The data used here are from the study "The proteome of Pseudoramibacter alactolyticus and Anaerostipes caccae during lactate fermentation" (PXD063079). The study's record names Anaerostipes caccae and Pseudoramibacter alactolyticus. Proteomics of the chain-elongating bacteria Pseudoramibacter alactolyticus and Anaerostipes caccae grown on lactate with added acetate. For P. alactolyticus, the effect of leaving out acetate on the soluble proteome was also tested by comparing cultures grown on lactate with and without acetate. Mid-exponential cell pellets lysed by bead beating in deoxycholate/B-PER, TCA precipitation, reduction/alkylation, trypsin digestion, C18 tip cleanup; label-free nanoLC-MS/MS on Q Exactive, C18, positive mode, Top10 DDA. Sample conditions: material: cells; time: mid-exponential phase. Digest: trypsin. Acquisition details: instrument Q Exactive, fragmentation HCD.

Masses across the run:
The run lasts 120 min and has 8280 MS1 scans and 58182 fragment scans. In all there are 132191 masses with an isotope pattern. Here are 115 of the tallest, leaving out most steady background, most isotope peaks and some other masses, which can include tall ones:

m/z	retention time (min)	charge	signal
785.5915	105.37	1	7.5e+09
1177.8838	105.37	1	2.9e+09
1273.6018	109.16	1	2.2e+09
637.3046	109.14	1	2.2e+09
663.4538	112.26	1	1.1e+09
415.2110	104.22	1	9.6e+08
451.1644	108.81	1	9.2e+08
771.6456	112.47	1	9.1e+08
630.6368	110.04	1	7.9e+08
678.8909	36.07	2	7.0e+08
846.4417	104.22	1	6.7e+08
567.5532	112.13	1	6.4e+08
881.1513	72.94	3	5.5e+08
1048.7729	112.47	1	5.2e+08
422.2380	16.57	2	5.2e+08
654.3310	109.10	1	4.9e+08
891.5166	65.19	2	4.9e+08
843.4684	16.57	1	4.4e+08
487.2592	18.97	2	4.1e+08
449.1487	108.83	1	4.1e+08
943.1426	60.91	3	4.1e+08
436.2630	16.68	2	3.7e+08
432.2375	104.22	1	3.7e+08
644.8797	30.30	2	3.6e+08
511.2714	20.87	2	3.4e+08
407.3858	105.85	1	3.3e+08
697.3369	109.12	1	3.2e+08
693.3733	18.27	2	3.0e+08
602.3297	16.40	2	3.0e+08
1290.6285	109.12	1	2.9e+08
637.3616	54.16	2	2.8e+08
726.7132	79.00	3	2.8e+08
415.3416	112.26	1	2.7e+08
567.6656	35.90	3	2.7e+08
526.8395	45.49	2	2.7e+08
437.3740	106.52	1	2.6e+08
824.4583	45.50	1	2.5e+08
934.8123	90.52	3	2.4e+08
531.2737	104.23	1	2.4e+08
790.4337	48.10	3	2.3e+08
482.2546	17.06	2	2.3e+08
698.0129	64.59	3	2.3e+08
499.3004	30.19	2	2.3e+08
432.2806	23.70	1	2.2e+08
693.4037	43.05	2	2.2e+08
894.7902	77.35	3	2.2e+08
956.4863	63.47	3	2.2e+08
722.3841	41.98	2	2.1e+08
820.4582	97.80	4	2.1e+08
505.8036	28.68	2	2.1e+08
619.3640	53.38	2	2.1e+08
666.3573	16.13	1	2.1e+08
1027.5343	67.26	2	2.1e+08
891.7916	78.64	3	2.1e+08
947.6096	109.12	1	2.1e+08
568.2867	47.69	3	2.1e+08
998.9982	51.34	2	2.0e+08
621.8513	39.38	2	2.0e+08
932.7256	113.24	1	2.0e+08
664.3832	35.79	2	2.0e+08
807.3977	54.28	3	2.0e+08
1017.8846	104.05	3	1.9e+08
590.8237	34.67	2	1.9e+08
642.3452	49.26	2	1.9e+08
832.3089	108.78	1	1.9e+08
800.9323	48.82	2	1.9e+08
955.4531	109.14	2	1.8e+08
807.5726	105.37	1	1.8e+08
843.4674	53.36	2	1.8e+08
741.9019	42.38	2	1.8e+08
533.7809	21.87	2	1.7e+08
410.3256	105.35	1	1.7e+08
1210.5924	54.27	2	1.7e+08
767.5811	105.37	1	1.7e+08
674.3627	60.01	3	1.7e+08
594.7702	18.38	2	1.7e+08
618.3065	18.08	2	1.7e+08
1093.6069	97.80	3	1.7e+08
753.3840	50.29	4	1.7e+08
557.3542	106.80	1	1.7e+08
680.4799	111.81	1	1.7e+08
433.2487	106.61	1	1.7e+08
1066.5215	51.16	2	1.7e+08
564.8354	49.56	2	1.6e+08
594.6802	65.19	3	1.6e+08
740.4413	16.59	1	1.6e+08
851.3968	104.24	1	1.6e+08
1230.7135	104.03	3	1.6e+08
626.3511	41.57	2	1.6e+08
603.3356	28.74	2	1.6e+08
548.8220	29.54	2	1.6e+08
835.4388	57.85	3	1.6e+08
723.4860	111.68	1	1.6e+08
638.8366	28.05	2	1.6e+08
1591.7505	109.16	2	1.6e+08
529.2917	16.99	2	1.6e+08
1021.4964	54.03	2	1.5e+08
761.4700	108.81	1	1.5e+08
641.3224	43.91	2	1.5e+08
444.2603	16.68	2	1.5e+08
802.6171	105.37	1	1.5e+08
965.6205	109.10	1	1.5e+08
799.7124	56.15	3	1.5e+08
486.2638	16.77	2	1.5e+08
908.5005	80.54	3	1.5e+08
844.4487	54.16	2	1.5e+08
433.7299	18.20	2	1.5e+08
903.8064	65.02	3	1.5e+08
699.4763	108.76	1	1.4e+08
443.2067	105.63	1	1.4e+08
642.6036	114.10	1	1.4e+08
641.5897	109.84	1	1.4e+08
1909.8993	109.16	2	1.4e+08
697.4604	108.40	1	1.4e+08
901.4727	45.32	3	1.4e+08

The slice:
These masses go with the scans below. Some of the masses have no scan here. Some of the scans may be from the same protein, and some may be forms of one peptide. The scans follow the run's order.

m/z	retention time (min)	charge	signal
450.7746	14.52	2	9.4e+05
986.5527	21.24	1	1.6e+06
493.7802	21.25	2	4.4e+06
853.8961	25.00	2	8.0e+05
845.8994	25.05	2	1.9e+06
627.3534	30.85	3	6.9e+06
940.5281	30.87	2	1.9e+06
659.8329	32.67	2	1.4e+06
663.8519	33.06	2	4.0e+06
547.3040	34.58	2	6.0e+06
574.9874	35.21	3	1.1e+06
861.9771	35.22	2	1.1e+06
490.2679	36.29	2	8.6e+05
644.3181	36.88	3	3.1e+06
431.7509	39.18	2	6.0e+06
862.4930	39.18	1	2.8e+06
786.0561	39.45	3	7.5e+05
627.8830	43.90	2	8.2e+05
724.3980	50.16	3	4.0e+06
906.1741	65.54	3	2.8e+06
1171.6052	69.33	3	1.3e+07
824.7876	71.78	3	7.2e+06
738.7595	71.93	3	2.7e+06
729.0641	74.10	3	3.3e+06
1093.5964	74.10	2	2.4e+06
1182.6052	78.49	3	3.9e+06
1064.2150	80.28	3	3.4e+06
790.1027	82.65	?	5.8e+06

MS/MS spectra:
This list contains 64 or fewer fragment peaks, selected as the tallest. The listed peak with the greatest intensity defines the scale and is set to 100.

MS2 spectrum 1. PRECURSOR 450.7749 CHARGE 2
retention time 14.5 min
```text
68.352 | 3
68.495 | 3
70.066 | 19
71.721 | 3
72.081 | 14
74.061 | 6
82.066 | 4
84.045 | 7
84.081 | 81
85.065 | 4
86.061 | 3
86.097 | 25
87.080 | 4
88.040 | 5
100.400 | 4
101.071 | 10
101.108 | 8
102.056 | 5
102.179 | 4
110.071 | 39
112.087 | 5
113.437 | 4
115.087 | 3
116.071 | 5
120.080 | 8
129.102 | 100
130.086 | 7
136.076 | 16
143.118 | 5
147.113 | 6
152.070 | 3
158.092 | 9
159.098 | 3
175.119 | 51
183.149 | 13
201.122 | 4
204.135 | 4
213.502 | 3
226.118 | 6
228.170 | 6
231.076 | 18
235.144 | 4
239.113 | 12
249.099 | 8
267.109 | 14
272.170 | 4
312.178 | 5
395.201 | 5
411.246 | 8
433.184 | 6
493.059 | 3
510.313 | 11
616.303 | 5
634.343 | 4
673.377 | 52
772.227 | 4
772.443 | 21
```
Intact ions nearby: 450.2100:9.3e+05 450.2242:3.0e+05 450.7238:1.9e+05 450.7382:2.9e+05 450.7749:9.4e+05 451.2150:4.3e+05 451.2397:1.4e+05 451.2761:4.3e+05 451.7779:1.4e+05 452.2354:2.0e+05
Peak labels: [(84.081, "Imm-K-NH3"), (673.377, "y5"), (175.119, "y1"), (110.071, "Imm-H"), (772.443, "y6"), (136.076, "Imm-Y"), (72.081, "Imm-V"), (510.313, "y4"), (158.092, "y1-NH3"), (411.246, "y3"), (101.108, "a1"), (228.170, "b2"), (312.178, "y2"), (112.087, "Imm-R-NH3")]
Best candidate: KVYVVHR (near certain)
Protein: Thioredoxin reductase (trxB, E6MEP7)

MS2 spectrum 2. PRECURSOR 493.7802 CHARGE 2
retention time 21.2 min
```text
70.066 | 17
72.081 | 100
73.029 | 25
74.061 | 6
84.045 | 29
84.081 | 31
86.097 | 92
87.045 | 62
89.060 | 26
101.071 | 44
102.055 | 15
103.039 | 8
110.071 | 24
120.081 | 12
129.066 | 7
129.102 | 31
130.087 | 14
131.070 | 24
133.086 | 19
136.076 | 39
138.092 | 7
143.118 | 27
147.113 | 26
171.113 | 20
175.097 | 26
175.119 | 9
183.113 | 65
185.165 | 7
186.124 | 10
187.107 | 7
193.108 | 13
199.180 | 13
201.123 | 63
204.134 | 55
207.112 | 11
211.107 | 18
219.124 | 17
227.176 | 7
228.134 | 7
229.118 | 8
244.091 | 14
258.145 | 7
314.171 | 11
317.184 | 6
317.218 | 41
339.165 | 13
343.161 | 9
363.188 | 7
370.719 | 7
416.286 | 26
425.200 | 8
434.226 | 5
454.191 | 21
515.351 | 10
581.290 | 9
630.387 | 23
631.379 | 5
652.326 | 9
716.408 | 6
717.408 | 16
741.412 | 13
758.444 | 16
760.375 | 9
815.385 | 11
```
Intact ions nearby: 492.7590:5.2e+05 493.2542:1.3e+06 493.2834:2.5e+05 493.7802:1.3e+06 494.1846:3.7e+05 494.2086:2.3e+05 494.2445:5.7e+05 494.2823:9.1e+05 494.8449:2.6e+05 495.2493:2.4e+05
Peak labels: [(72.081, "Imm-V"), (86.097, "Imm-L/I"), (201.123, "a2"), (204.134, "y2"), (101.071, "Imm-Q"), (317.218, "y3"), (129.102, "y1-H2O"), (84.081, "Imm-K-NH3"), (84.045, "Imm-E-H2O"), (143.118, "LG-CO internal"), (147.113, "y1"), (416.286, "y4"), (630.387, "y6"), (454.191, "b4-H2O"), (171.113, "LG internal"), (211.107, "b2-H2O"), (758.444, "y7"), (102.055, "a1"), (244.091, "QD internal"), (130.087, "y1-NH3"), (741.412, "y7-NH3"), (339.165, "b3-H2O"), (314.171, "DVV internal"), (186.124, "y2-H2O"), (515.351, "y5"), (652.326, "b6-H2O"), (343.161, "VQD internal"), (229.118, "b2"), (187.107, "y2-NH3"), (370.719, "y7-H2O^2"), (228.134, "VQ internal")]
Best candidate: EVQDVVLGK (near certain)
Protein: Dehydratase medium subunit (HMP0721_1964, E6MIX9)

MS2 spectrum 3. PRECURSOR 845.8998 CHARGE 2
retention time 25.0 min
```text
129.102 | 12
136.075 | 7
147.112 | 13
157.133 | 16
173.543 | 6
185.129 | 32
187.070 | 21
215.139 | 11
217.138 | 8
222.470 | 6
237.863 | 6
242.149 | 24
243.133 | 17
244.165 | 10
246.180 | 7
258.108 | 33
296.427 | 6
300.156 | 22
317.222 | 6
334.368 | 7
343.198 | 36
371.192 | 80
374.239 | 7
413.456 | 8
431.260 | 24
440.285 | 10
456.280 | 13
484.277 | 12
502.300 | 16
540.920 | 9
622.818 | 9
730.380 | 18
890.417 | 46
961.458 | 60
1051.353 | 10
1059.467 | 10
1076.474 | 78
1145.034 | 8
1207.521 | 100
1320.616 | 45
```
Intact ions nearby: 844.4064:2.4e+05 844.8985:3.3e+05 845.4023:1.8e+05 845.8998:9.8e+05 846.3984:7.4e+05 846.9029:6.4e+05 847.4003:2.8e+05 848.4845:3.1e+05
Peak labels: [(1207.521, "y12"), (371.192, "b4"), (1076.474, "y11"), (961.458, "y10"), (890.417, "y9"), (1320.616, "y13"), (343.198, "a4"), (258.108, "AGE internal"), (185.129, "b2"), (242.149, "b3"), (431.260, "y5"), (300.156, "GEI internal"), (187.070, "GE internal"), (730.380, "y8"), (243.133, "EI internal"), (157.133, "a2"), (502.300, "y6"), (147.112, "y1"), (456.280, "a5"), (484.277, "b5"), (129.102, "y1-H2O"), (215.139, "EI-CO internal"), (1059.467, "y11-NH3"), (374.239, "y4"), (246.180, "y2"), (317.222, "y3")]
Best candidate: LAGEIMDAC[+57.0215]NNAGGAVK (near certain)
Protein: Small ribosomal subunit protein uS7 (rpsG, E6MHN6)

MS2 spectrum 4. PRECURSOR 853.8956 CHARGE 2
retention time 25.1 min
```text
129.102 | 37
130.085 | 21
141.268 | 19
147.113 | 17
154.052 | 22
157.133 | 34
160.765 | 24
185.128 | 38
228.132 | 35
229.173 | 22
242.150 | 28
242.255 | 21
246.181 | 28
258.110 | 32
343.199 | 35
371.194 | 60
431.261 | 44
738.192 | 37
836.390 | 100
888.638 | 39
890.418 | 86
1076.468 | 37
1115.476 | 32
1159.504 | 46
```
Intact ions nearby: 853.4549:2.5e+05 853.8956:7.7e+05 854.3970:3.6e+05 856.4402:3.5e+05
Relative to scan 3, this peptide measures about 15.99 Da heavier. Shared peaks include scan 3's b2, b3, b4, y1, y2, y5, y9 and y11.
Peak labels: [(890.418, "y9"), (371.194, "b4"), (431.261, "y5"), (185.128, "b2"), (1076.468, "y11"), (129.102, "y1-H2O"), (228.132, "GAV internal"), (343.199, "a4"), (157.133, "a2"), (258.110, "AGE internal"), (246.181, "y2"), (242.150, "b3"), (130.085, "y1-NH3"), (147.113, "y1")]
Best candidate: LAGEIM[+15.9949]DAC[+57.0215]NNAGGAVK (near certain)
Protein: Small ribosomal subunit protein uS7 (rpsG, E6MHN6)

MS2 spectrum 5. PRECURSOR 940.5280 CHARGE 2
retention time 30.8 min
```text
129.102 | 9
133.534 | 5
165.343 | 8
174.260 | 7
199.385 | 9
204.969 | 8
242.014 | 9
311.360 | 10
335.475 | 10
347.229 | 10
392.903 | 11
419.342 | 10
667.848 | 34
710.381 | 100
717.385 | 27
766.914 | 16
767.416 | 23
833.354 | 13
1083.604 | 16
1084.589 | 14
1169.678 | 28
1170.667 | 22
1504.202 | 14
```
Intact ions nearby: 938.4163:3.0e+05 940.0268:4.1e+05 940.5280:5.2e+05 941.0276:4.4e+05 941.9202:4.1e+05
Peak labels: [(710.381, "b6"), (667.848, "b11^2"), (1169.678, "y10"), (717.385, "b12^2"), (767.416, "b13^2 M+1"), (1083.604, "b9"), (766.914, "b13^2"), (347.229, "y3"), (129.102, "y1-H2O")]
Best candidate: REVLPDPIYHNVVVTK as its M+1 isotope (very likely)
Protein: Small ribosomal subunit protein uS7 (rpsG, E6MHN6)

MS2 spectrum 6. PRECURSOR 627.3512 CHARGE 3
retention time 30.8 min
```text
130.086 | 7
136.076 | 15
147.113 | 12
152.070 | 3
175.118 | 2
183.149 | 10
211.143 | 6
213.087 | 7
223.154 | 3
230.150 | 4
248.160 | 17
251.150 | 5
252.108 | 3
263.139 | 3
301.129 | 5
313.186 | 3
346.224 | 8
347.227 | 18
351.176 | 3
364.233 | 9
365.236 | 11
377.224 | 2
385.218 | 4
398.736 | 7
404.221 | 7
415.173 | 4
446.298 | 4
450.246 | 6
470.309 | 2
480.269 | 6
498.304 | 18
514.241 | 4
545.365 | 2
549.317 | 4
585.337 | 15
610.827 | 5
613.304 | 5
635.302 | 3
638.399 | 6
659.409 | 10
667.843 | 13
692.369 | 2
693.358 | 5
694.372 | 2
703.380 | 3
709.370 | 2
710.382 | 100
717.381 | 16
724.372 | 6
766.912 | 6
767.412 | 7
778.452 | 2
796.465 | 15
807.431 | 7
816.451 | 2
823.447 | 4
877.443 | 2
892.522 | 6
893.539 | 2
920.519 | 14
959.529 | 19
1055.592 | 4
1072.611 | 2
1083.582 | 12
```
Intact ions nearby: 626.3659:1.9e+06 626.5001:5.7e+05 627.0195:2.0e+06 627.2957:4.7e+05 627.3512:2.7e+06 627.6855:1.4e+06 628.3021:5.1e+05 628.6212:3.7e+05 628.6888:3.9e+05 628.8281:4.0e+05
Peak labels: [(710.382, "b6"), (959.529, "y8"), (498.304, "b4"), (347.227, "y3"), (248.160, "y2"), (717.381, "b12^2"), (585.337, "y10^2"), (796.465, "y7"), (136.076, "Imm-Y"), (920.519, "b8"), (667.843, "b11^2"), (1083.582, "b9"), (147.113, "y1"), (659.409, "y6"), (183.149, "LP-CO internal"), (398.736, "y7^2"), (767.412, "b13^2 M+1"), (130.086, "y1-NH3"), (404.221, "b7^2"), (213.087, "PD internal"), (807.431, "b7"), (480.269, "y8^2"), (892.522, "a8"), (724.372, "PIYHNV internal"), (450.246, "HNVV internal"), (766.912, "b13^2"), (211.143, "LP internal"), (693.358, "b6-NH3"), (610.827, "b10^2"), (301.129, "YH internal"), (514.241, "YHNV internal"), (415.173, "YHN internal"), (1055.592, "y9-NH3"), (446.298, "y4"), (385.218, "b3"), (230.150, "y2-H2O"), (252.108, "HN internal"), (313.186, "NVV internal"), (351.176, "HNV internal"), (470.309, "a4"), (1072.611, "y9"), (816.451, "b14^2"), (545.365, "y5"), (692.369, "b6-H2O"), (778.452, "y7-H2O")]
Best candidate: REVLPDPIYHNVVVTK as its M+1 isotope (near certain)
Protein: Small ribosomal subunit protein uS7 (rpsG, E6MHN6)

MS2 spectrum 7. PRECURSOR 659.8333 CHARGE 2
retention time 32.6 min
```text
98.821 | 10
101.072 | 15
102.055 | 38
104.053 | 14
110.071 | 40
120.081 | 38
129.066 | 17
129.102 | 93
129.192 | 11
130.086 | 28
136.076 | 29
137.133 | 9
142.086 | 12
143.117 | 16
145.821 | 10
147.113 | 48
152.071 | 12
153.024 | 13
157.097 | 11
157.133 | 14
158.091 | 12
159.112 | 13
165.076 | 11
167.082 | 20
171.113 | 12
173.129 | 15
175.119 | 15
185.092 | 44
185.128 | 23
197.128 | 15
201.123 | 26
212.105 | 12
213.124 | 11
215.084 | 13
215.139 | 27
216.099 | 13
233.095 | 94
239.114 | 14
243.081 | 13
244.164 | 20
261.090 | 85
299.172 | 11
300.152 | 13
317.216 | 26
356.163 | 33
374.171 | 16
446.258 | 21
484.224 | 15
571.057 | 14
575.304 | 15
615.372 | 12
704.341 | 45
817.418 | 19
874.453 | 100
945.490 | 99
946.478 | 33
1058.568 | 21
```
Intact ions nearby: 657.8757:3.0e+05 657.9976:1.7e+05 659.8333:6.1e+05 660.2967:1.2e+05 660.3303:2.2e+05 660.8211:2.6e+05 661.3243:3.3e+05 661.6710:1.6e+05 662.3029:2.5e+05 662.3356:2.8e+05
Peak labels: [(874.453, "y8"), (945.490, "y9"), (233.095, "a2"), (129.102, "y1-H2O"), (261.090, "b2"), (147.113, "y1"), (704.341, "y6"), (102.055, "a1"), (356.163, "b3-H2O"), (130.086, "y1-NH3"), (317.216, "y3"), (185.128, "IA internal"), (1058.568, "y10"), (446.258, "y4"), (817.418, "y7"), (129.066, "AG internal"), (374.171, "b3"), (143.117, "GI-CO internal"), (484.224, "b5-H2O"), (101.072, "AG-CO internal"), (575.304, "y5"), (157.133, "IA-CO internal"), (104.053, "Imm-M"), (300.152, "GIE internal"), (243.081, "b2-H2O"), (171.113, "GI internal")]
Best candidate: EMIAGIEEEGLK (near certain)
Protein: Dehydratase medium subunit (HMP0721_1964, E6MIX9)

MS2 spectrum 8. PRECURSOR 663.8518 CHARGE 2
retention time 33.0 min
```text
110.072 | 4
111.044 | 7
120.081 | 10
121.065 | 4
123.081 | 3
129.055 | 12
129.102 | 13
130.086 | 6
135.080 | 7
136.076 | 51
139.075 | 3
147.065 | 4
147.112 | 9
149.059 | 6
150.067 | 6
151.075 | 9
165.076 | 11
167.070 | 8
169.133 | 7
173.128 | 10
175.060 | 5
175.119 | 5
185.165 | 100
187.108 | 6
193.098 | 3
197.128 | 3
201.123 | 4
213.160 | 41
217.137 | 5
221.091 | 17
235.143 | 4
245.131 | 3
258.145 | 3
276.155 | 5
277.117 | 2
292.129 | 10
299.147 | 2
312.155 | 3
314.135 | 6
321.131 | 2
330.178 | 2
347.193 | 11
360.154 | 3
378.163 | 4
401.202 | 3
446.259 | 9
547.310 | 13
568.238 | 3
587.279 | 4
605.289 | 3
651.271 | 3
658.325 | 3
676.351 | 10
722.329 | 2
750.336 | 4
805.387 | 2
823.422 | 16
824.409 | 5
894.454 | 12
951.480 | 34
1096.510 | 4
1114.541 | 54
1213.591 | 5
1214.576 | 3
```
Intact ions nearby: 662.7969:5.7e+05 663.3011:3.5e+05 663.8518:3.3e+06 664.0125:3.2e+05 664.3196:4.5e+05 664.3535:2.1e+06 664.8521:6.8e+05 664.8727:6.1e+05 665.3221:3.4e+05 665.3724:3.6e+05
Peak labels: [(185.165, "a2"), (1114.541, "y10"), (136.076, "Imm-Y"), (213.160, "b2"), (951.480, "y9"), (221.091, "YG internal"), (823.422, "y7"), (547.310, "y5"), (129.102, "y1-H2O"), (894.454, "y8"), (347.193, "y3"), (120.081, "Imm-F"), (676.351, "y6"), (292.129, "YGA internal"), (173.128, "TV-CO internal"), (147.112, "y1"), (446.259, "y4"), (130.086, "y1-NH3"), (276.155, "y2"), (201.123, "TV internal"), (378.163, "FET internal"), (258.145, "y2-H2O"), (360.154, "FET-H2O internal"), (193.098, "YG-CO internal"), (401.202, "ETVA internal"), (277.117, "FE internal")]
Best candidate: IVYGAFETVAEK (near certain)
Protein: Small ribosomal subunit protein uS7 (rpsG, E6MHN6)

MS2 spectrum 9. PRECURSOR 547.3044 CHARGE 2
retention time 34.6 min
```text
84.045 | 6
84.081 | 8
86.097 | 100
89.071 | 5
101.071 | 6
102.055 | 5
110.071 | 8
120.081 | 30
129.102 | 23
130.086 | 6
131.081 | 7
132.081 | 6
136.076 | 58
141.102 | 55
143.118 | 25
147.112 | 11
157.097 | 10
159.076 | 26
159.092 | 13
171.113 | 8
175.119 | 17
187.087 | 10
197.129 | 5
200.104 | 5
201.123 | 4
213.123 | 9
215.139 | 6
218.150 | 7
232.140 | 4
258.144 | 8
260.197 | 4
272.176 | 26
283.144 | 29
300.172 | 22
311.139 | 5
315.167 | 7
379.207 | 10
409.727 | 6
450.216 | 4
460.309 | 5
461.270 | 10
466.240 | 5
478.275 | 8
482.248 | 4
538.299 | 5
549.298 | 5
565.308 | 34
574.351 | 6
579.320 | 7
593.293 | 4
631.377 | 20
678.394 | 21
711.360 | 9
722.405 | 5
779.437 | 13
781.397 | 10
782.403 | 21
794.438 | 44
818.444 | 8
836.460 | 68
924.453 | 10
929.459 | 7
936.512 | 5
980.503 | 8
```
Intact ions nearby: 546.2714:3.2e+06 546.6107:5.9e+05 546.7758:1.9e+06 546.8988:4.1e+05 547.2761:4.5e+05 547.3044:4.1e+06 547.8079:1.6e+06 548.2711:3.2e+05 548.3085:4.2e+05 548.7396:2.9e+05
Peak labels: [(86.097, "Imm-L/I"), (136.076, "Imm-Y"), (794.438, "y8"), (272.176, "a2"), (129.102, "y1-H2O"), (300.172, "b2"), (631.377, "y7"), (159.092, "Imm-W"), (147.112, "y1"), (461.270, "y5"), (980.503, "y9"), (258.144, "IGS internal"), (84.081, "Imm-K-NH3"), (315.167, "GIGS internal"), (218.150, "y2"), (130.086, "y1-NH3"), (574.351, "y6"), (538.299, "precursor-H2O^2"), (201.123, "y2-NH3"), (482.248, "y9-NH3^2")]
Best candidate: IWYGIGSVAK (very likely)
Protein: Alcohol dehydrogenase, iron-dependent (HMP0721_1217, E6MGT4)

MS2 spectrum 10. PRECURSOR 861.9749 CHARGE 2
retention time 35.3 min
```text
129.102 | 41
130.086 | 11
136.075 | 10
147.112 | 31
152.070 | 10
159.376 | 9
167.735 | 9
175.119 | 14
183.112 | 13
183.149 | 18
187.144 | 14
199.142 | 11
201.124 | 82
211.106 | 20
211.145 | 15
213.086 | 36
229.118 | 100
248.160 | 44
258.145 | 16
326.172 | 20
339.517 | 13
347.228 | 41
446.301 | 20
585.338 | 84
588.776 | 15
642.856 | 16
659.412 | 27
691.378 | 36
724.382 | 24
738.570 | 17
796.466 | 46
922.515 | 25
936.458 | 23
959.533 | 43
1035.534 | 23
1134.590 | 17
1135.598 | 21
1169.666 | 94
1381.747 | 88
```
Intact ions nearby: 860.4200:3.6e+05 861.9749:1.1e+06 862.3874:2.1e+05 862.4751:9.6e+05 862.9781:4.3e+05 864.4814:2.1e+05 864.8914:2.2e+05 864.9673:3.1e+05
Peak labels: [(229.118, "b2"), (1169.666, "y10"), (1381.747, "y12"), (585.338, "y10^2"), (201.124, "a2"), (796.466, "y7"), (248.160, "y2"), (959.533, "y8"), (347.228, "y3"), (129.102, "y1-H2O"), (213.086, "PD internal"), (691.378, "y12^2"), (147.112, "y1"), (659.412, "y6"), (724.382, "PIYHNV internal"), (446.301, "y4"), (326.172, "LPD internal"), (211.106, "b2-H2O"), (183.149, "LP-CO internal"), (642.856, "y11^2"), (211.145, "LP internal"), (130.086, "y1-NH3"), (199.142, "VV internal"), (136.075, "Imm-Y")]
Best candidate: EVLPDPIYHNVVVTK (near certain)
Protein: Small ribosomal subunit protein uS7 (rpsG, E6MHN6)

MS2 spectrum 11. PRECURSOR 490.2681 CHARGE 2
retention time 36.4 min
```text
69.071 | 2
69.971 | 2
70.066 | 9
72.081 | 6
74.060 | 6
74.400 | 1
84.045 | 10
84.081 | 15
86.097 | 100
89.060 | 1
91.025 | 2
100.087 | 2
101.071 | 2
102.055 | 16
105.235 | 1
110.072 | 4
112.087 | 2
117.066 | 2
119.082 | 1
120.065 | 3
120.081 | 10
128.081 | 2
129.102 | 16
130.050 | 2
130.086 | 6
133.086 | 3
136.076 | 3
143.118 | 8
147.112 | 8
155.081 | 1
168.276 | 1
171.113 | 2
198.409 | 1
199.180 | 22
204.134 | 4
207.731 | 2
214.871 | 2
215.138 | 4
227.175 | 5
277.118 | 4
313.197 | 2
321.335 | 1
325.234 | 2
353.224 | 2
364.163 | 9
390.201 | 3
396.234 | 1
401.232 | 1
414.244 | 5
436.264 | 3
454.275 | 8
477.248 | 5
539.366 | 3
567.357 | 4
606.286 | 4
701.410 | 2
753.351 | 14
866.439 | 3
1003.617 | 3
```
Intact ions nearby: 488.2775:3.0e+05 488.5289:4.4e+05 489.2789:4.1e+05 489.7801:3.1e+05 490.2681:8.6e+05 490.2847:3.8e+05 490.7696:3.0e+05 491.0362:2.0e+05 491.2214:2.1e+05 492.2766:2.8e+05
Peak labels: [(86.097, "Imm-L/I"), (199.180, "a2"), (129.102, "y1-H2O"), (102.055, "Imm-E"), (84.081, "Imm-K-NH3"), (753.351, "y6"), (120.081, "Imm-F"), (84.045, "Imm-E-H2O"), (364.163, "y3"), (147.112, "y1"), (130.086, "y1-NH3"), (227.175, "b2"), (477.248, "y4"), (277.118, "FE internal"), (606.286, "y5"), (204.134, "y2"), (390.201, "IFE internal"), (866.439, "y7")]
Best candidate: LIFELC[+57.0215]GK (near certain)
Protein: Alcohol dehydrogenase, iron-dependent (HMP0721_1217, E6MGT4)

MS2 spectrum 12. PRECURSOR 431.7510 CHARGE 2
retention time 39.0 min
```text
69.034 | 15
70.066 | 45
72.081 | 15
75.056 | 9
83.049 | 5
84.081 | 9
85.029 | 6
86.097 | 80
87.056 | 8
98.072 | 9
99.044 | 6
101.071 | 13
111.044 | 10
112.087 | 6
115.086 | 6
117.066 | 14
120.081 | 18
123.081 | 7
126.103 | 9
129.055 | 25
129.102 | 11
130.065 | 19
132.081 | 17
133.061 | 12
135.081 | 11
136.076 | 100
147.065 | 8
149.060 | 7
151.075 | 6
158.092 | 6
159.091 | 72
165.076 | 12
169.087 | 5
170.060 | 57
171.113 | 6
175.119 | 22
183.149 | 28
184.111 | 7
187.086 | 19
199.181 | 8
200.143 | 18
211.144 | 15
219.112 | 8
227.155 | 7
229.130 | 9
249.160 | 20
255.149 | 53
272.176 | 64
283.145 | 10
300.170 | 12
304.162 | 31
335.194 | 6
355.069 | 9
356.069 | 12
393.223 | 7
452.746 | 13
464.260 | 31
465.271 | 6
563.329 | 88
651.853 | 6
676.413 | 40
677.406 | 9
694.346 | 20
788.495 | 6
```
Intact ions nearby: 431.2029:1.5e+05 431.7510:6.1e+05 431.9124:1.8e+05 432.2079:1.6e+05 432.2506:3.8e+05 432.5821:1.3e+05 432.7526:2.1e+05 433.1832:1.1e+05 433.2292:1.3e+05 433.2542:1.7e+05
Peak labels: [(563.329, "y5"), (86.097, "Imm-L/I"), (159.091, "Imm-W"), (272.176, "a2"), (676.413, "y6"), (464.260, "y4"), (175.119, "y1"), (120.081, "Imm-F"), (72.081, "Imm-V"), (300.170, "b2"), (229.130, "y2-NH3"), (393.223, "y3"), (158.092, "y1-NH3"), (112.087, "Imm-R-NH3")]
Best candidate: WLVAFAR (near certain)
Protein: Small ribosomal subunit protein uS7 (rpsG, E6MHN6)

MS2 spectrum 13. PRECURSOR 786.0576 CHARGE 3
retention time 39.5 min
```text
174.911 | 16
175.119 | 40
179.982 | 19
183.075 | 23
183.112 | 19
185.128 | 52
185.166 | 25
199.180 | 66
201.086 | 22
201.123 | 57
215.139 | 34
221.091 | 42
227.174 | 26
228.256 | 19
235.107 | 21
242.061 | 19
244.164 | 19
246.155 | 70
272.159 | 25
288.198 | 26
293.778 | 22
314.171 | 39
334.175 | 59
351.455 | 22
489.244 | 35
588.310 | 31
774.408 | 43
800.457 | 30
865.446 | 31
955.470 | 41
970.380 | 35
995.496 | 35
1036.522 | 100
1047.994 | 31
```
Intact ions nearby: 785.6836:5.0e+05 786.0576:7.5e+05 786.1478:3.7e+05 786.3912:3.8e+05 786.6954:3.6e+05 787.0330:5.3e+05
Peak labels: [(1036.522, "y10"), (246.155, "y2"), (334.175, "b3"), (221.091, "b2"), (955.470, "y19^2"), (175.119, "y1"), (489.244, "y5"), (588.310, "y6")]
Best candidate: GYIIAGEDGKTNTPGFFVAGDAR (very likely)
Protein: Thioredoxin reductase (trxB, E6MEP7)

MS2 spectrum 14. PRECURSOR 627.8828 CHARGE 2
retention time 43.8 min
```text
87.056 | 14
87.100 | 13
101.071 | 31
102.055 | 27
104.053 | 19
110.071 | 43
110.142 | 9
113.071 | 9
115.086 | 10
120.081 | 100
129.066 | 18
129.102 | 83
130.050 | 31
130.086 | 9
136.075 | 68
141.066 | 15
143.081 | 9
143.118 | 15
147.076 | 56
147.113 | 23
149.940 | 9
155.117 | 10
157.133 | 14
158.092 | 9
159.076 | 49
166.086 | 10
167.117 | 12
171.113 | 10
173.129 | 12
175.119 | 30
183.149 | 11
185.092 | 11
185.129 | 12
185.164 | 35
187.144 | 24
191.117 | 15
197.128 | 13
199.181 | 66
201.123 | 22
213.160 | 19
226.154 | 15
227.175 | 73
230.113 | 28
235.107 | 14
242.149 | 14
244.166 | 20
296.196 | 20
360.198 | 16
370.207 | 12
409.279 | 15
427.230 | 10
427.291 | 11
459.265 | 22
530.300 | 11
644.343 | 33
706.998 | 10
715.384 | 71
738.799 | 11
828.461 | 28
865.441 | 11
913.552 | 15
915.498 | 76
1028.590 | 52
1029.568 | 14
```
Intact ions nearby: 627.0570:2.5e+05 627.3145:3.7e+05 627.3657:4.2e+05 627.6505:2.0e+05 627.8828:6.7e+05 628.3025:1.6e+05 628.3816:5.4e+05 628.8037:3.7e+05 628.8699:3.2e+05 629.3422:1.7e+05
Peak labels: [(915.498, "y10"), (227.175, "b2"), (715.384, "y8"), (199.181, "a2"), (1028.590, "y11"), (644.343, "y7"), (175.119, "y1"), (828.461, "y9"), (459.265, "y5"), (360.198, "y4"), (409.279, "b4-H2O"), (87.056, "Imm-N"), (370.207, "LANA internal"), (427.291, "b4"), (530.300, "y6"), (158.092, "y1-NH3")]
Best candidate: LLLSLANAVGAGR (near certain)
Protein: DUF2249 domain-containing protein (HMP0721_0643, E6MF60)

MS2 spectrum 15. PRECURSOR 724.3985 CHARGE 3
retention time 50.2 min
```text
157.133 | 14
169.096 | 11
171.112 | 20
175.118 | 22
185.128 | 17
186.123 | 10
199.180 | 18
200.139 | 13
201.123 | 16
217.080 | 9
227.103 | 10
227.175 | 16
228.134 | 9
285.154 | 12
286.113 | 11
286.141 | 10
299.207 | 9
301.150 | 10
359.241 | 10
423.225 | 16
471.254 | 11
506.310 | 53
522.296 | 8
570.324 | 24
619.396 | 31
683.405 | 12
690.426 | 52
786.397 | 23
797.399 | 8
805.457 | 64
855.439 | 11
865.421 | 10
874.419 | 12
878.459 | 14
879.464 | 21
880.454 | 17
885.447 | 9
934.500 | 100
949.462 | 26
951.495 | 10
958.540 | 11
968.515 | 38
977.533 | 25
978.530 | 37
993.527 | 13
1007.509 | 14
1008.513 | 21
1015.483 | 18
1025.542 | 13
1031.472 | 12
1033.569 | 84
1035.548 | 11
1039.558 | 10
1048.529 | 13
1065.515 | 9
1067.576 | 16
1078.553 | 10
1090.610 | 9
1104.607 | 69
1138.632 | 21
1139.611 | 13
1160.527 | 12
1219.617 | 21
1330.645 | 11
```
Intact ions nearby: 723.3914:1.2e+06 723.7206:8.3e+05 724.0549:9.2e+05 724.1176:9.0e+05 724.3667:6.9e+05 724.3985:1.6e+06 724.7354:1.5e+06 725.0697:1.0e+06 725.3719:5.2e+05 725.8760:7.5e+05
Peak labels: [(934.500, "y8"), (1033.569, "y9"), (1104.607, "y10"), (805.457, "y7"), (506.310, "y4"), (690.426, "y6"), (968.515, "b11"), (619.396, "y5"), (570.324, "b6"), (175.118, "y1"), (1138.632, "b13"), (171.112, "VA internal"), (185.128, "AI internal"), (1067.576, "b12"), (157.133, "AI-CO internal"), (993.527, "y20^2"), (285.154, "NVA internal"), (683.405, "b7"), (471.254, "b5"), (286.113, "GGGN internal"), (169.096, "b2-NH3"), (286.141, "DVA internal"), (359.241, "y3"), (301.150, "b3"), (951.495, "b11-NH3"), (186.123, "b2"), (228.134, "IGG internal")]
Best candidate: GKDVAVIGGGNVAVEDAIFLAR (near certain)
Protein: Thioredoxin reductase (trxB, E6MEP7)

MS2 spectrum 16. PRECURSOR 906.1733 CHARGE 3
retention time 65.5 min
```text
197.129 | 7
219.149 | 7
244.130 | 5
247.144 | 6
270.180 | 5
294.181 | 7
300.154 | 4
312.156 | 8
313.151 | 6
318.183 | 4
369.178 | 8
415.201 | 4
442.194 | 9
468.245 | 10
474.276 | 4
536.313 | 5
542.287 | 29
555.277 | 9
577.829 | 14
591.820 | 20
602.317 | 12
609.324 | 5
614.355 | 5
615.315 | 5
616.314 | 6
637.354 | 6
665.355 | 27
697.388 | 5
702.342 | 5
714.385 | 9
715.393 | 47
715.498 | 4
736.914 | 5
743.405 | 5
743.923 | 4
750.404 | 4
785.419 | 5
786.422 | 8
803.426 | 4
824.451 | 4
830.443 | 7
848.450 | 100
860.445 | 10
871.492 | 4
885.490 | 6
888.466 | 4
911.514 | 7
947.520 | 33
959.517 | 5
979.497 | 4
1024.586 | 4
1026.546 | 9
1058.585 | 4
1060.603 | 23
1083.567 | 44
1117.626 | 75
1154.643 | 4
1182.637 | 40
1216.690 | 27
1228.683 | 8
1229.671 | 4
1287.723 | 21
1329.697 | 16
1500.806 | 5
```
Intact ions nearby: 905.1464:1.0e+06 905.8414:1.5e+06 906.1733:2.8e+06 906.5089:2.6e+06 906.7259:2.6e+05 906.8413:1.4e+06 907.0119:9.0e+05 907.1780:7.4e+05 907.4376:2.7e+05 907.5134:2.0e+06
Peak labels: [(848.450, "y7"), (1117.626, "y10"), (715.393, "b7"), (1083.567, "b11"), (1182.637, "b12"), (947.520, "y8"), (542.287, "b11^2"), (1216.690, "y11"), (665.355, "b13^2"), (1060.603, "y9"), (1287.723, "y12"), (591.820, "b12^2"), (1329.697, "b13"), (602.317, "b6"), (468.245, "PVDGV internal"), (555.277, "PNTEL internal"), (442.194, "PNTE internal"), (1026.546, "b10"), (312.156, "PVD internal"), (369.178, "PVDG internal"), (1228.683, "y23^2"), (830.443, "y7-H2O"), (294.181, "y2"), (911.514, "b9"), (197.129, "PV internal"), (219.149, "VF-CO internal"), (247.144, "VF internal"), (637.354, "y5"), (313.151, "PNT internal"), (616.314, "PVDGVF internal M+1"), (615.315, "PVDGVF internal"), (270.180, "VAV internal"), (697.388, "b7-H2O"), (536.313, "y4"), (244.130, "DK internal"), (702.342, "PNTELF internal"), (318.183, "FVA internal"), (750.404, "b15^2"), (1154.643, "a12")]
Best candidate: TGTDKVLPVDGVFVAVGIVPNTELFK as its M+1 isotope (near certain)
Protein: Thioredoxin reductase (trxB, E6MEP7)

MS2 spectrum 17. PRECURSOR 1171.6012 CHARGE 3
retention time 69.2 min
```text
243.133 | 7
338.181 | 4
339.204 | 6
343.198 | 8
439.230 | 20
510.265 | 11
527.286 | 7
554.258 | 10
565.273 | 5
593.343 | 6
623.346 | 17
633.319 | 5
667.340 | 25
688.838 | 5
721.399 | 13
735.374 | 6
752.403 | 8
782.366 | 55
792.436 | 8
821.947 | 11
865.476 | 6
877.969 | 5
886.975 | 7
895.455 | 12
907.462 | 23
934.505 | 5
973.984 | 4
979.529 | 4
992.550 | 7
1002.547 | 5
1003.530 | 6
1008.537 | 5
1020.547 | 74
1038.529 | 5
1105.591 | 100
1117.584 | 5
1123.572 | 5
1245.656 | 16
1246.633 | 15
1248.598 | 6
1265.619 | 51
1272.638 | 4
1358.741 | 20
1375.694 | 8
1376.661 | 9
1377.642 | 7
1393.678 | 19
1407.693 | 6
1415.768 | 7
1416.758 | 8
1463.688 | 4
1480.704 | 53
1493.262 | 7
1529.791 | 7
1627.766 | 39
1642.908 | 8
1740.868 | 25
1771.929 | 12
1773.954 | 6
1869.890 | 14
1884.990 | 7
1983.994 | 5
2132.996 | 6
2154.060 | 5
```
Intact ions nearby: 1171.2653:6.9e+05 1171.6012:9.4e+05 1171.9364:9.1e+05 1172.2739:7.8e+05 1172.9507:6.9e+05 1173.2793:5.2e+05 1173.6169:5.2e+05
Peak labels: [(1105.591, "y9"), (1020.547, "b10"), (782.366, "y6"), (1480.704, "y12"), (1265.619, "y10"), (1627.766, "y13"), (667.340, "y5"), (1740.868, "y14"), (907.462, "b9"), (1358.741, "b13"), (439.230, "y3"), (1393.678, "y11"), (623.346, "PQLGNL internal"), (1245.656, "b12"), (1246.633, "y21^2"), (1869.890, "y15"), (721.399, "b7"), (895.455, "y7"), (1771.929, "b17"), (510.265, "PQLGN internal"), (821.947, "b16^2"), (554.258, "y4"), (1376.661, "y11-NH3"), (1642.908, "b16"), (343.198, "b4"), (792.436, "b8"), (1529.791, "b15"), (1884.990, "b18"), (243.133, "LE internal"), (1415.768, "b14"), (992.550, "a10"), (339.204, "LPQ internal"), (1003.530, "b10-NH3"), (1248.598, "y10-NH3"), (593.343, "b6"), (2154.060, "y18"), (1008.537, "y8"), (1117.584, "b11"), (633.319, "y10^2"), (934.505, "b18-NH3^2"), (877.969, "b17-NH3^2"), (1002.547, "b10-H2O"), (688.838, "y11-NH3^2"), (1463.688, "y12-NH3"), (338.181, "y2")]
Best candidate: GTALIHQADLPQLGNLELFSQC[+57.0215]PLIDLDTYR as its M+1 isotope (near certain)
Protein: Dehydratase medium subunit (HMP0721_1964, E6MIX9)

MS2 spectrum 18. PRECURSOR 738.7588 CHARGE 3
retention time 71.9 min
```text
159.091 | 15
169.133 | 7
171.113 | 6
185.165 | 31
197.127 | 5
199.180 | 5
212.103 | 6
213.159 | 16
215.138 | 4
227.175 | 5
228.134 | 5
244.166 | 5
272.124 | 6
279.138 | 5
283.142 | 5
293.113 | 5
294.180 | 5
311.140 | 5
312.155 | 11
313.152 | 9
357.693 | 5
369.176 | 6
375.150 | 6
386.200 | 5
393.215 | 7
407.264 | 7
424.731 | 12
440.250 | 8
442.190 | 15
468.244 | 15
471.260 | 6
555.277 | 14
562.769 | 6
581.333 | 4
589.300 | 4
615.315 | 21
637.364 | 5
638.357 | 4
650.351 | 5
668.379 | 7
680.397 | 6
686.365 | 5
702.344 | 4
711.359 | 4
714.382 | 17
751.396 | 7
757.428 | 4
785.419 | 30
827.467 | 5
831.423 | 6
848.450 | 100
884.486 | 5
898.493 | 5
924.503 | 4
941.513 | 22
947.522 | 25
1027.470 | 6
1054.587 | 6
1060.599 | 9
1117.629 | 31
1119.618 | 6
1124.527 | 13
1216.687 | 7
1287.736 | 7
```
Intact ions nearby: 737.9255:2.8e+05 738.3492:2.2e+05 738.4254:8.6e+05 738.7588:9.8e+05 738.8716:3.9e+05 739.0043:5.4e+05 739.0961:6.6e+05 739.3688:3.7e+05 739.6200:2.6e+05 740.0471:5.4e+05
Peak labels: [(848.450, "y7"), (185.165, "a2"), (1117.629, "y10"), (947.522, "y8"), (615.315, "PVDGVF internal"), (213.159, "b2"), (442.190, "PNTE internal"), (468.244, "PVDGV internal"), (555.277, "PNTEL internal"), (424.731, "y7^2"), (312.155, "PVD internal"), (1060.599, "y9"), (313.152, "PNT internal"), (407.264, "y3"), (751.396, "y6"), (169.133, "PV-CO internal"), (1216.687, "y11"), (1287.736, "y12"), (171.113, "VA internal"), (212.103, "PN internal"), (369.176, "PVDG internal"), (831.423, "y7-NH3"), (680.397, "b7"), (272.124, "VDG internal"), (294.180, "y2"), (827.467, "b8"), (637.364, "y5"), (197.127, "PV internal"), (228.134, "AVG internal"), (702.344, "PNTELF internal"), (581.333, "b6")]
Best candidate: VLPVDGVFVAVGIVPNTELFK as its M+1 isotope (near certain)
Protein: Thioredoxin reductase (trxB, E6MEP7)

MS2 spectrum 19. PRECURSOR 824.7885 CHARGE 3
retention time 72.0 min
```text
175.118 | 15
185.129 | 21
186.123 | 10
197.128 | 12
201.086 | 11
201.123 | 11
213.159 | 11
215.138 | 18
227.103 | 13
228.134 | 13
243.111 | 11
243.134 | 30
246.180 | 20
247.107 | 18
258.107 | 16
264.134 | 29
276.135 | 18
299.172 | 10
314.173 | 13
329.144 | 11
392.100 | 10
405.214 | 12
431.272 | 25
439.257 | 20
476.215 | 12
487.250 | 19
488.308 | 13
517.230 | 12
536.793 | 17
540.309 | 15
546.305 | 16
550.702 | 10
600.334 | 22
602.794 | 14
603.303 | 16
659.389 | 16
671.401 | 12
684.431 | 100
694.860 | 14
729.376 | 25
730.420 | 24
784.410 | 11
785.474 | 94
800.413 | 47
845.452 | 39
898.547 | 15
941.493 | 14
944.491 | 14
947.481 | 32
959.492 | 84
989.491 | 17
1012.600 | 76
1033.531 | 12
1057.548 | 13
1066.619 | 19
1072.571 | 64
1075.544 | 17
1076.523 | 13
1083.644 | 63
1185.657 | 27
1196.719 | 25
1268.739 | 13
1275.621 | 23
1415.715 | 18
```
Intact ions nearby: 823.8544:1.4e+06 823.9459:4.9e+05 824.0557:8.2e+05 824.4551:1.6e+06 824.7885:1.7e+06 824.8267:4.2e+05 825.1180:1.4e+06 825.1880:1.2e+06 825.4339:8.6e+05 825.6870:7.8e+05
Peak labels: [(684.431, "y6"), (785.474, "y7"), (1012.600, "y9"), (1083.644, "y10"), (800.413, "b8"), (947.481, "b9"), (243.134, "LE internal"), (1185.657, "y22^2"), (729.376, "b7"), (1196.719, "y11"), (1275.621, "b12"), (600.334, "b6"), (185.129, "AL internal"), (439.257, "PVLE internal"), (246.180, "y2"), (487.250, "b5"), (1066.619, "y10-NH3"), (276.135, "FQ internal"), (215.138, "IT internal"), (1075.544, "b10"), (258.107, "QE internal"), (694.860, "b13^2"), (602.794, "b11^2"), (488.308, "y4"), (228.134, "NI internal"), (476.215, "EAFQ internal"), (197.128, "PV internal"), (201.086, "EA internal"), (329.144, "QEA internal"), (213.159, "VL internal"), (186.123, "GK internal"), (299.172, "LAN internal")]
Best candidate: TGKEALEAFQEALANITPVLEVK as its M+1 isotope (near certain)
Protein: Small ribosomal subunit protein uS7 (rpsG, E6MHN6)

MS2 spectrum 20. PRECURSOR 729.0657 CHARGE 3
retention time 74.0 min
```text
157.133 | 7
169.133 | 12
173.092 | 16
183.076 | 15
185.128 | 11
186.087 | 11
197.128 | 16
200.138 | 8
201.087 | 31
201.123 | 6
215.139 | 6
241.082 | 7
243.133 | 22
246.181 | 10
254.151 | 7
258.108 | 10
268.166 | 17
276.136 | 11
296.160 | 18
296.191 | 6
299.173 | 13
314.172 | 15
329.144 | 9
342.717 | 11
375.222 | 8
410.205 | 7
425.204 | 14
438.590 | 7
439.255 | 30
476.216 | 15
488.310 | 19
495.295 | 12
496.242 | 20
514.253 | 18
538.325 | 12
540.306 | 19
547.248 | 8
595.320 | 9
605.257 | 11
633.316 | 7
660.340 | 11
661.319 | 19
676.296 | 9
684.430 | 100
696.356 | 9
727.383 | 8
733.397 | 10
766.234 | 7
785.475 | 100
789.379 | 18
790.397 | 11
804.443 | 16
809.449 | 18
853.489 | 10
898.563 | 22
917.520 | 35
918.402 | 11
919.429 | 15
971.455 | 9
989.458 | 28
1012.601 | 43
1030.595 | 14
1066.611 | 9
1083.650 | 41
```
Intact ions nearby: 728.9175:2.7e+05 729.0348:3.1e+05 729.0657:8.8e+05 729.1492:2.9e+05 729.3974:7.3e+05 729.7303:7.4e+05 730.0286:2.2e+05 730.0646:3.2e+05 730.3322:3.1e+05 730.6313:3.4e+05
Peak labels: [(684.430, "y6"), (785.475, "y7"), (1012.601, "y9"), (1083.650, "y10"), (201.087, "b2"), (439.255, "PVLE internal"), (989.458, "b9"), (898.563, "y8"), (243.133, "LE internal"), (496.242, "b5-H2O"), (488.310, "y4"), (661.319, "b6"), (514.253, "b5"), (789.379, "b7"), (296.160, "b3-H2O"), (173.092, "a2"), (197.128, "PV internal"), (476.216, "EAFQ internal"), (314.172, "b3"), (183.076, "b2-H2O"), (425.204, "b4-H2O"), (299.173, "LAN internal"), (169.133, "PV-CO internal"), (538.325, "PVLEV internal"), (186.087, "AN internal"), (276.136, "FQ internal"), (342.717, "y6^2"), (185.128, "AL internal"), (258.108, "QE internal"), (246.181, "y2"), (1066.611, "y10-NH3"), (329.144, "QEA internal"), (971.455, "b9-H2O"), (375.222, "y3"), (157.133, "AL-CO internal"), (215.139, "IT internal")]
Best candidate: EALEAFQEALANITPVLEVK (near certain)
Protein: Small ribosomal subunit protein uS7 (rpsG, E6MHN6)

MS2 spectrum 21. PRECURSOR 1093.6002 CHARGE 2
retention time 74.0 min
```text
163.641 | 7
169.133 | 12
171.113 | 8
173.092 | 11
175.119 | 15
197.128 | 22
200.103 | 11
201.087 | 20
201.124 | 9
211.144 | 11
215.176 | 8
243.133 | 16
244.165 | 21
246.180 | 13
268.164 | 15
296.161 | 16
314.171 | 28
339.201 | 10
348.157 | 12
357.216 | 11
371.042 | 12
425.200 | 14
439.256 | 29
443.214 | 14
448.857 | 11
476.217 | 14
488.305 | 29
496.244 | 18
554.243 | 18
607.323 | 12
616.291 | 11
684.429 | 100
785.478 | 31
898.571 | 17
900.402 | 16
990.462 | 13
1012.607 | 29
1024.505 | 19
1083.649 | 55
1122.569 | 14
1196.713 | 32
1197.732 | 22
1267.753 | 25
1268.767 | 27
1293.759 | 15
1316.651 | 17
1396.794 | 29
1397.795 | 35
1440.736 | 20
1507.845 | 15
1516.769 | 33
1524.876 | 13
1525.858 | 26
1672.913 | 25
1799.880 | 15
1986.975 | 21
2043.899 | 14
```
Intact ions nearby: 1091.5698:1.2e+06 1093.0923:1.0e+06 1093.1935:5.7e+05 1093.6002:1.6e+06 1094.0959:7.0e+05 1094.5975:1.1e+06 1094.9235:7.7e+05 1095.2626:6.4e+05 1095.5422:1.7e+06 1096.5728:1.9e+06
Peak labels: [(684.429, "y6"), (1083.649, "y10"), (1397.795, "y13 M+1"), (1196.713, "y11"), (785.478, "y7"), (1396.794, "y13"), (488.305, "y4"), (1012.607, "y9"), (439.256, "PVLE internal"), (314.171, "b3"), (1268.767, "y12 M+1"), (1267.753, "y12"), (197.128, "PV internal"), (201.087, "b2"), (496.244, "b5-H2O"), (898.571, "y8"), (900.402, "b8-H2O"), (243.133, "LE internal"), (296.161, "b3-H2O"), (1507.845, "y14-NH3"), (425.200, "b4-H2O"), (443.214, "b4"), (476.217, "EAFQ internal"), (1524.876, "y14"), (246.180, "y2"), (169.133, "PV-CO internal"), (348.157, "EAF internal"), (357.216, "y3-H2O"), (173.092, "a2")]
Best candidate: EALEAFQEALANITPVLEVK as its M+1 isotope (near certain)
Protein: Small ribosomal subunit protein uS7 (rpsG, E6MHN6)

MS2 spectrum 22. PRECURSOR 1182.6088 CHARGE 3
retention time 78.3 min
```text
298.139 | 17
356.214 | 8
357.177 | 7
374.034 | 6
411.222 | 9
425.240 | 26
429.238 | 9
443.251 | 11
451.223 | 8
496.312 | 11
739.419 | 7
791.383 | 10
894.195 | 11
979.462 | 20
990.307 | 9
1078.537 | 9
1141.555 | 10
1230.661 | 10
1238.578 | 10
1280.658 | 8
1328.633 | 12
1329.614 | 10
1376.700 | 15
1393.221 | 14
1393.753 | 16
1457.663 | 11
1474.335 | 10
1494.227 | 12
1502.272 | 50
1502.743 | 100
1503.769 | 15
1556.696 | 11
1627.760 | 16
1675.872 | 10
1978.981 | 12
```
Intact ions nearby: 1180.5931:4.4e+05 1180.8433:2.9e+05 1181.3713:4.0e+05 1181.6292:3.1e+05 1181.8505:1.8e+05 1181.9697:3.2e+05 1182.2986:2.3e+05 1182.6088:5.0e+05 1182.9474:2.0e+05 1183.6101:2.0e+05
Peak labels: [(1502.272, "y30^2"), (425.240, "b4-H2O"), (979.462, "y9"), (1627.760, "y15"), (1328.633, "y12"), (1978.981, "y18"), (1457.663, "y13"), (443.251, "b4"), (791.383, "y7"), (429.238, "IESV internal"), (1078.537, "y10"), (356.214, "b3"), (451.223, "YVST internal")]
Best candidate: LIESVPAGATAATGLDVLTHAVESYVSTGNNPFSR as its M+1 isotope (very likely)
Protein: Alcohol dehydrogenase, iron-dependent (HMP0721_1217, E6MGT4)

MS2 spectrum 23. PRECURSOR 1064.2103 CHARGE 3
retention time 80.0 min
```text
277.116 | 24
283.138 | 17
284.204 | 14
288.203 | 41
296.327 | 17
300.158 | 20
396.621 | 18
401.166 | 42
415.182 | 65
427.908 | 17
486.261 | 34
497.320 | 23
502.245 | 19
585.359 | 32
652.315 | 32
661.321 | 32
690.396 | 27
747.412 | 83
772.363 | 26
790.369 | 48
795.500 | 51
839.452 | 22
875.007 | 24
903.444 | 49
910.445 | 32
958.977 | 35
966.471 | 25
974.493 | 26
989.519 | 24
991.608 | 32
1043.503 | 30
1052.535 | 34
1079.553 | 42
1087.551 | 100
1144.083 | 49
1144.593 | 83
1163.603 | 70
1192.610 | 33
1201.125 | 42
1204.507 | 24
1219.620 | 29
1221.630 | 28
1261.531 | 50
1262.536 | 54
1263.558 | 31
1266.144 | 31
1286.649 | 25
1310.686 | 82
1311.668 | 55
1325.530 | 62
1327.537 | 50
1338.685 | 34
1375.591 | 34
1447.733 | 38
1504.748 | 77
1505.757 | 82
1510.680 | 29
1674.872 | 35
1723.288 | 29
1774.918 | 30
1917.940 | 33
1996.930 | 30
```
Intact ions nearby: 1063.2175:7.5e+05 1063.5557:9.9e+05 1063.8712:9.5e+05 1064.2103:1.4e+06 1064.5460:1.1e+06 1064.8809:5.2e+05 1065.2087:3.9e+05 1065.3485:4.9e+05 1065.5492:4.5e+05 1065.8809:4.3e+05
Peak labels: [(1087.551, "b10"), (747.412, "y7"), (1144.593, "y21^2 M+1"), (1505.757, "y14 M+1"), (1310.686, "y12"), (1504.748, "y14"), (1163.603, "y11"), (415.182, "b4"), (1144.083, "y21^2"), (903.444, "b8"), (790.369, "b7"), (1447.733, "y13"), (1674.872, "y16"), (958.977, "y18^2"), (486.261, "y9-H2O^2"), (1338.685, "y24^2"), (661.321, "b6"), (1043.503, "y19-NH3^2"), (690.396, "y6"), (772.363, "b7-H2O"), (300.158, "b3")]
Best candidate: ALDDVFELLAWNQGIGHFSSEIGPSALFR as its M+1 isotope (near certain)
Protein: DUF2249 domain-containing protein (HMP0721_0643, E6MF60)

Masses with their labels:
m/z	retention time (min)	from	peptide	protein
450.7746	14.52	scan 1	KVYVVHR	trxB
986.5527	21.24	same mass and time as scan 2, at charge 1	EVQDVVLGK	Dehydratase medium subunit (E6MIX9)
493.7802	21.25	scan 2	EVQDVVLGK	Dehydratase medium subunit (E6MIX9)
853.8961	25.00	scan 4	LAGEIM[+15.9949]DAC[+57.0215]NNAGGAVK	rpsG
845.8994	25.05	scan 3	LAGEIMDAC[+57.0215]NNAGGAVK	rpsG
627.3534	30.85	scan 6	REVLPDPIYHNVVVTK as its M+1 isotope	rpsG
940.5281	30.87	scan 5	REVLPDPIYHNVVVTK as its M+1 isotope	rpsG
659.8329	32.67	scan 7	EMIAGIEEEGLK	Dehydratase medium subunit (E6MIX9)
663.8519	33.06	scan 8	IVYGAFETVAEK	rpsG
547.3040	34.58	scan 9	IWYGIGSVAK	Alcohol dehydrogenase, iron-dependent (E6MGT4)
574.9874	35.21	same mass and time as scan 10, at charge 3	EVLPDPIYHNVVVTK	rpsG
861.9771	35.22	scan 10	EVLPDPIYHNVVVTK	rpsG
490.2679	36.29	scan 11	LIFELC[+57.0215]GK	Alcohol dehydrogenase, iron-dependent (E6MGT4)
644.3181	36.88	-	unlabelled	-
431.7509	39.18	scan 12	WLVAFAR	rpsG
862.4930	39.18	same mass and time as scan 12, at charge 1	WLVAFAR	rpsG
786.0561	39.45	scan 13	GYIIAGEDGKTNTPGFFVAGDAR	trxB
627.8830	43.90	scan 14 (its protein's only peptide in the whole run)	LLLSLANAVGAGR	DUF2249 domain-containing protein (E6MF60) (rests on one peptide)
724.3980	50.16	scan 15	GKDVAVIGGGNVAVEDAIFLAR	trxB
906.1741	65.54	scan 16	TGTDKVLPVDGVFVAVGIVPNTELFK as its M+1 isotope	trxB
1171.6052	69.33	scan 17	GTALIHQADLPQLGNLELFSQC[+57.0215]PLIDLDTYR as its M+1 isotope	Dehydratase medium subunit (E6MIX9)
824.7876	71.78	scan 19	TGKEALEAFQEALANITPVLEVK as its M+1 isotope	rpsG
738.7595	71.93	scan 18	VLPVDGVFVAVGIVPNTELFK as its M+1 isotope	trxB
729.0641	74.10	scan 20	EALEAFQEALANITPVLEVK	rpsG
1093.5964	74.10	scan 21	EALEAFQEALANITPVLEVK as its M+1 isotope	rpsG
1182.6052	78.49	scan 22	LIESVPAGATAATGLDVLTHAVESYVSTGNNPFSR as its M+1 isotope	Alcohol dehydrogenase, iron-dependent (E6MGT4)
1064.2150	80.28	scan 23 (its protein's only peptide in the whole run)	ALDDVFELLAWNQGIGHFSSEIGPSALFR as its M+1 isotope	DUF2249 domain-containing protein (E6MF60) (rests on one peptide)
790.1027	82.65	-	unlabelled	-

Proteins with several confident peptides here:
- Scans 1, 13, 15, 16 and 18: 5 peptides of Thioredoxin reductase (trxB, E6MEP7). These scans cover residues 141-162, 166-172, 220-245 and 254-276 of its 306 residues.
- Scans 2, 7 and 17: 3 peptides of Dehydratase medium subunit (HMP0721_1964, E6MIX9). These scans cover residues 88-99, 134-164 and 205-213 of its 223 residues.
- Scans 3, 4, 5, 6, 8, 10, 12, 19, 20 and 21: 7 peptides of Small ribosomal subunit protein uS7 (rpsG, E6MHN6). These scans cover residues 10-25, 42-76, 103-109 and 120-136 of its 156 residues.
- Scans 9, 11 and 22: 3 peptides of Alcohol dehydrogenase, iron-dependent (HMP0721_1217, E6MGT4). These scans cover residues 16-25, 175-209 and 322-329 of its 389 residues.
- Scans 14 and 23: 2 peptides of DUF2249 domain-containing protein (HMP0721_0643, E6MF60). These scans cover residues 136-148 and 168-196 of its 234 residues.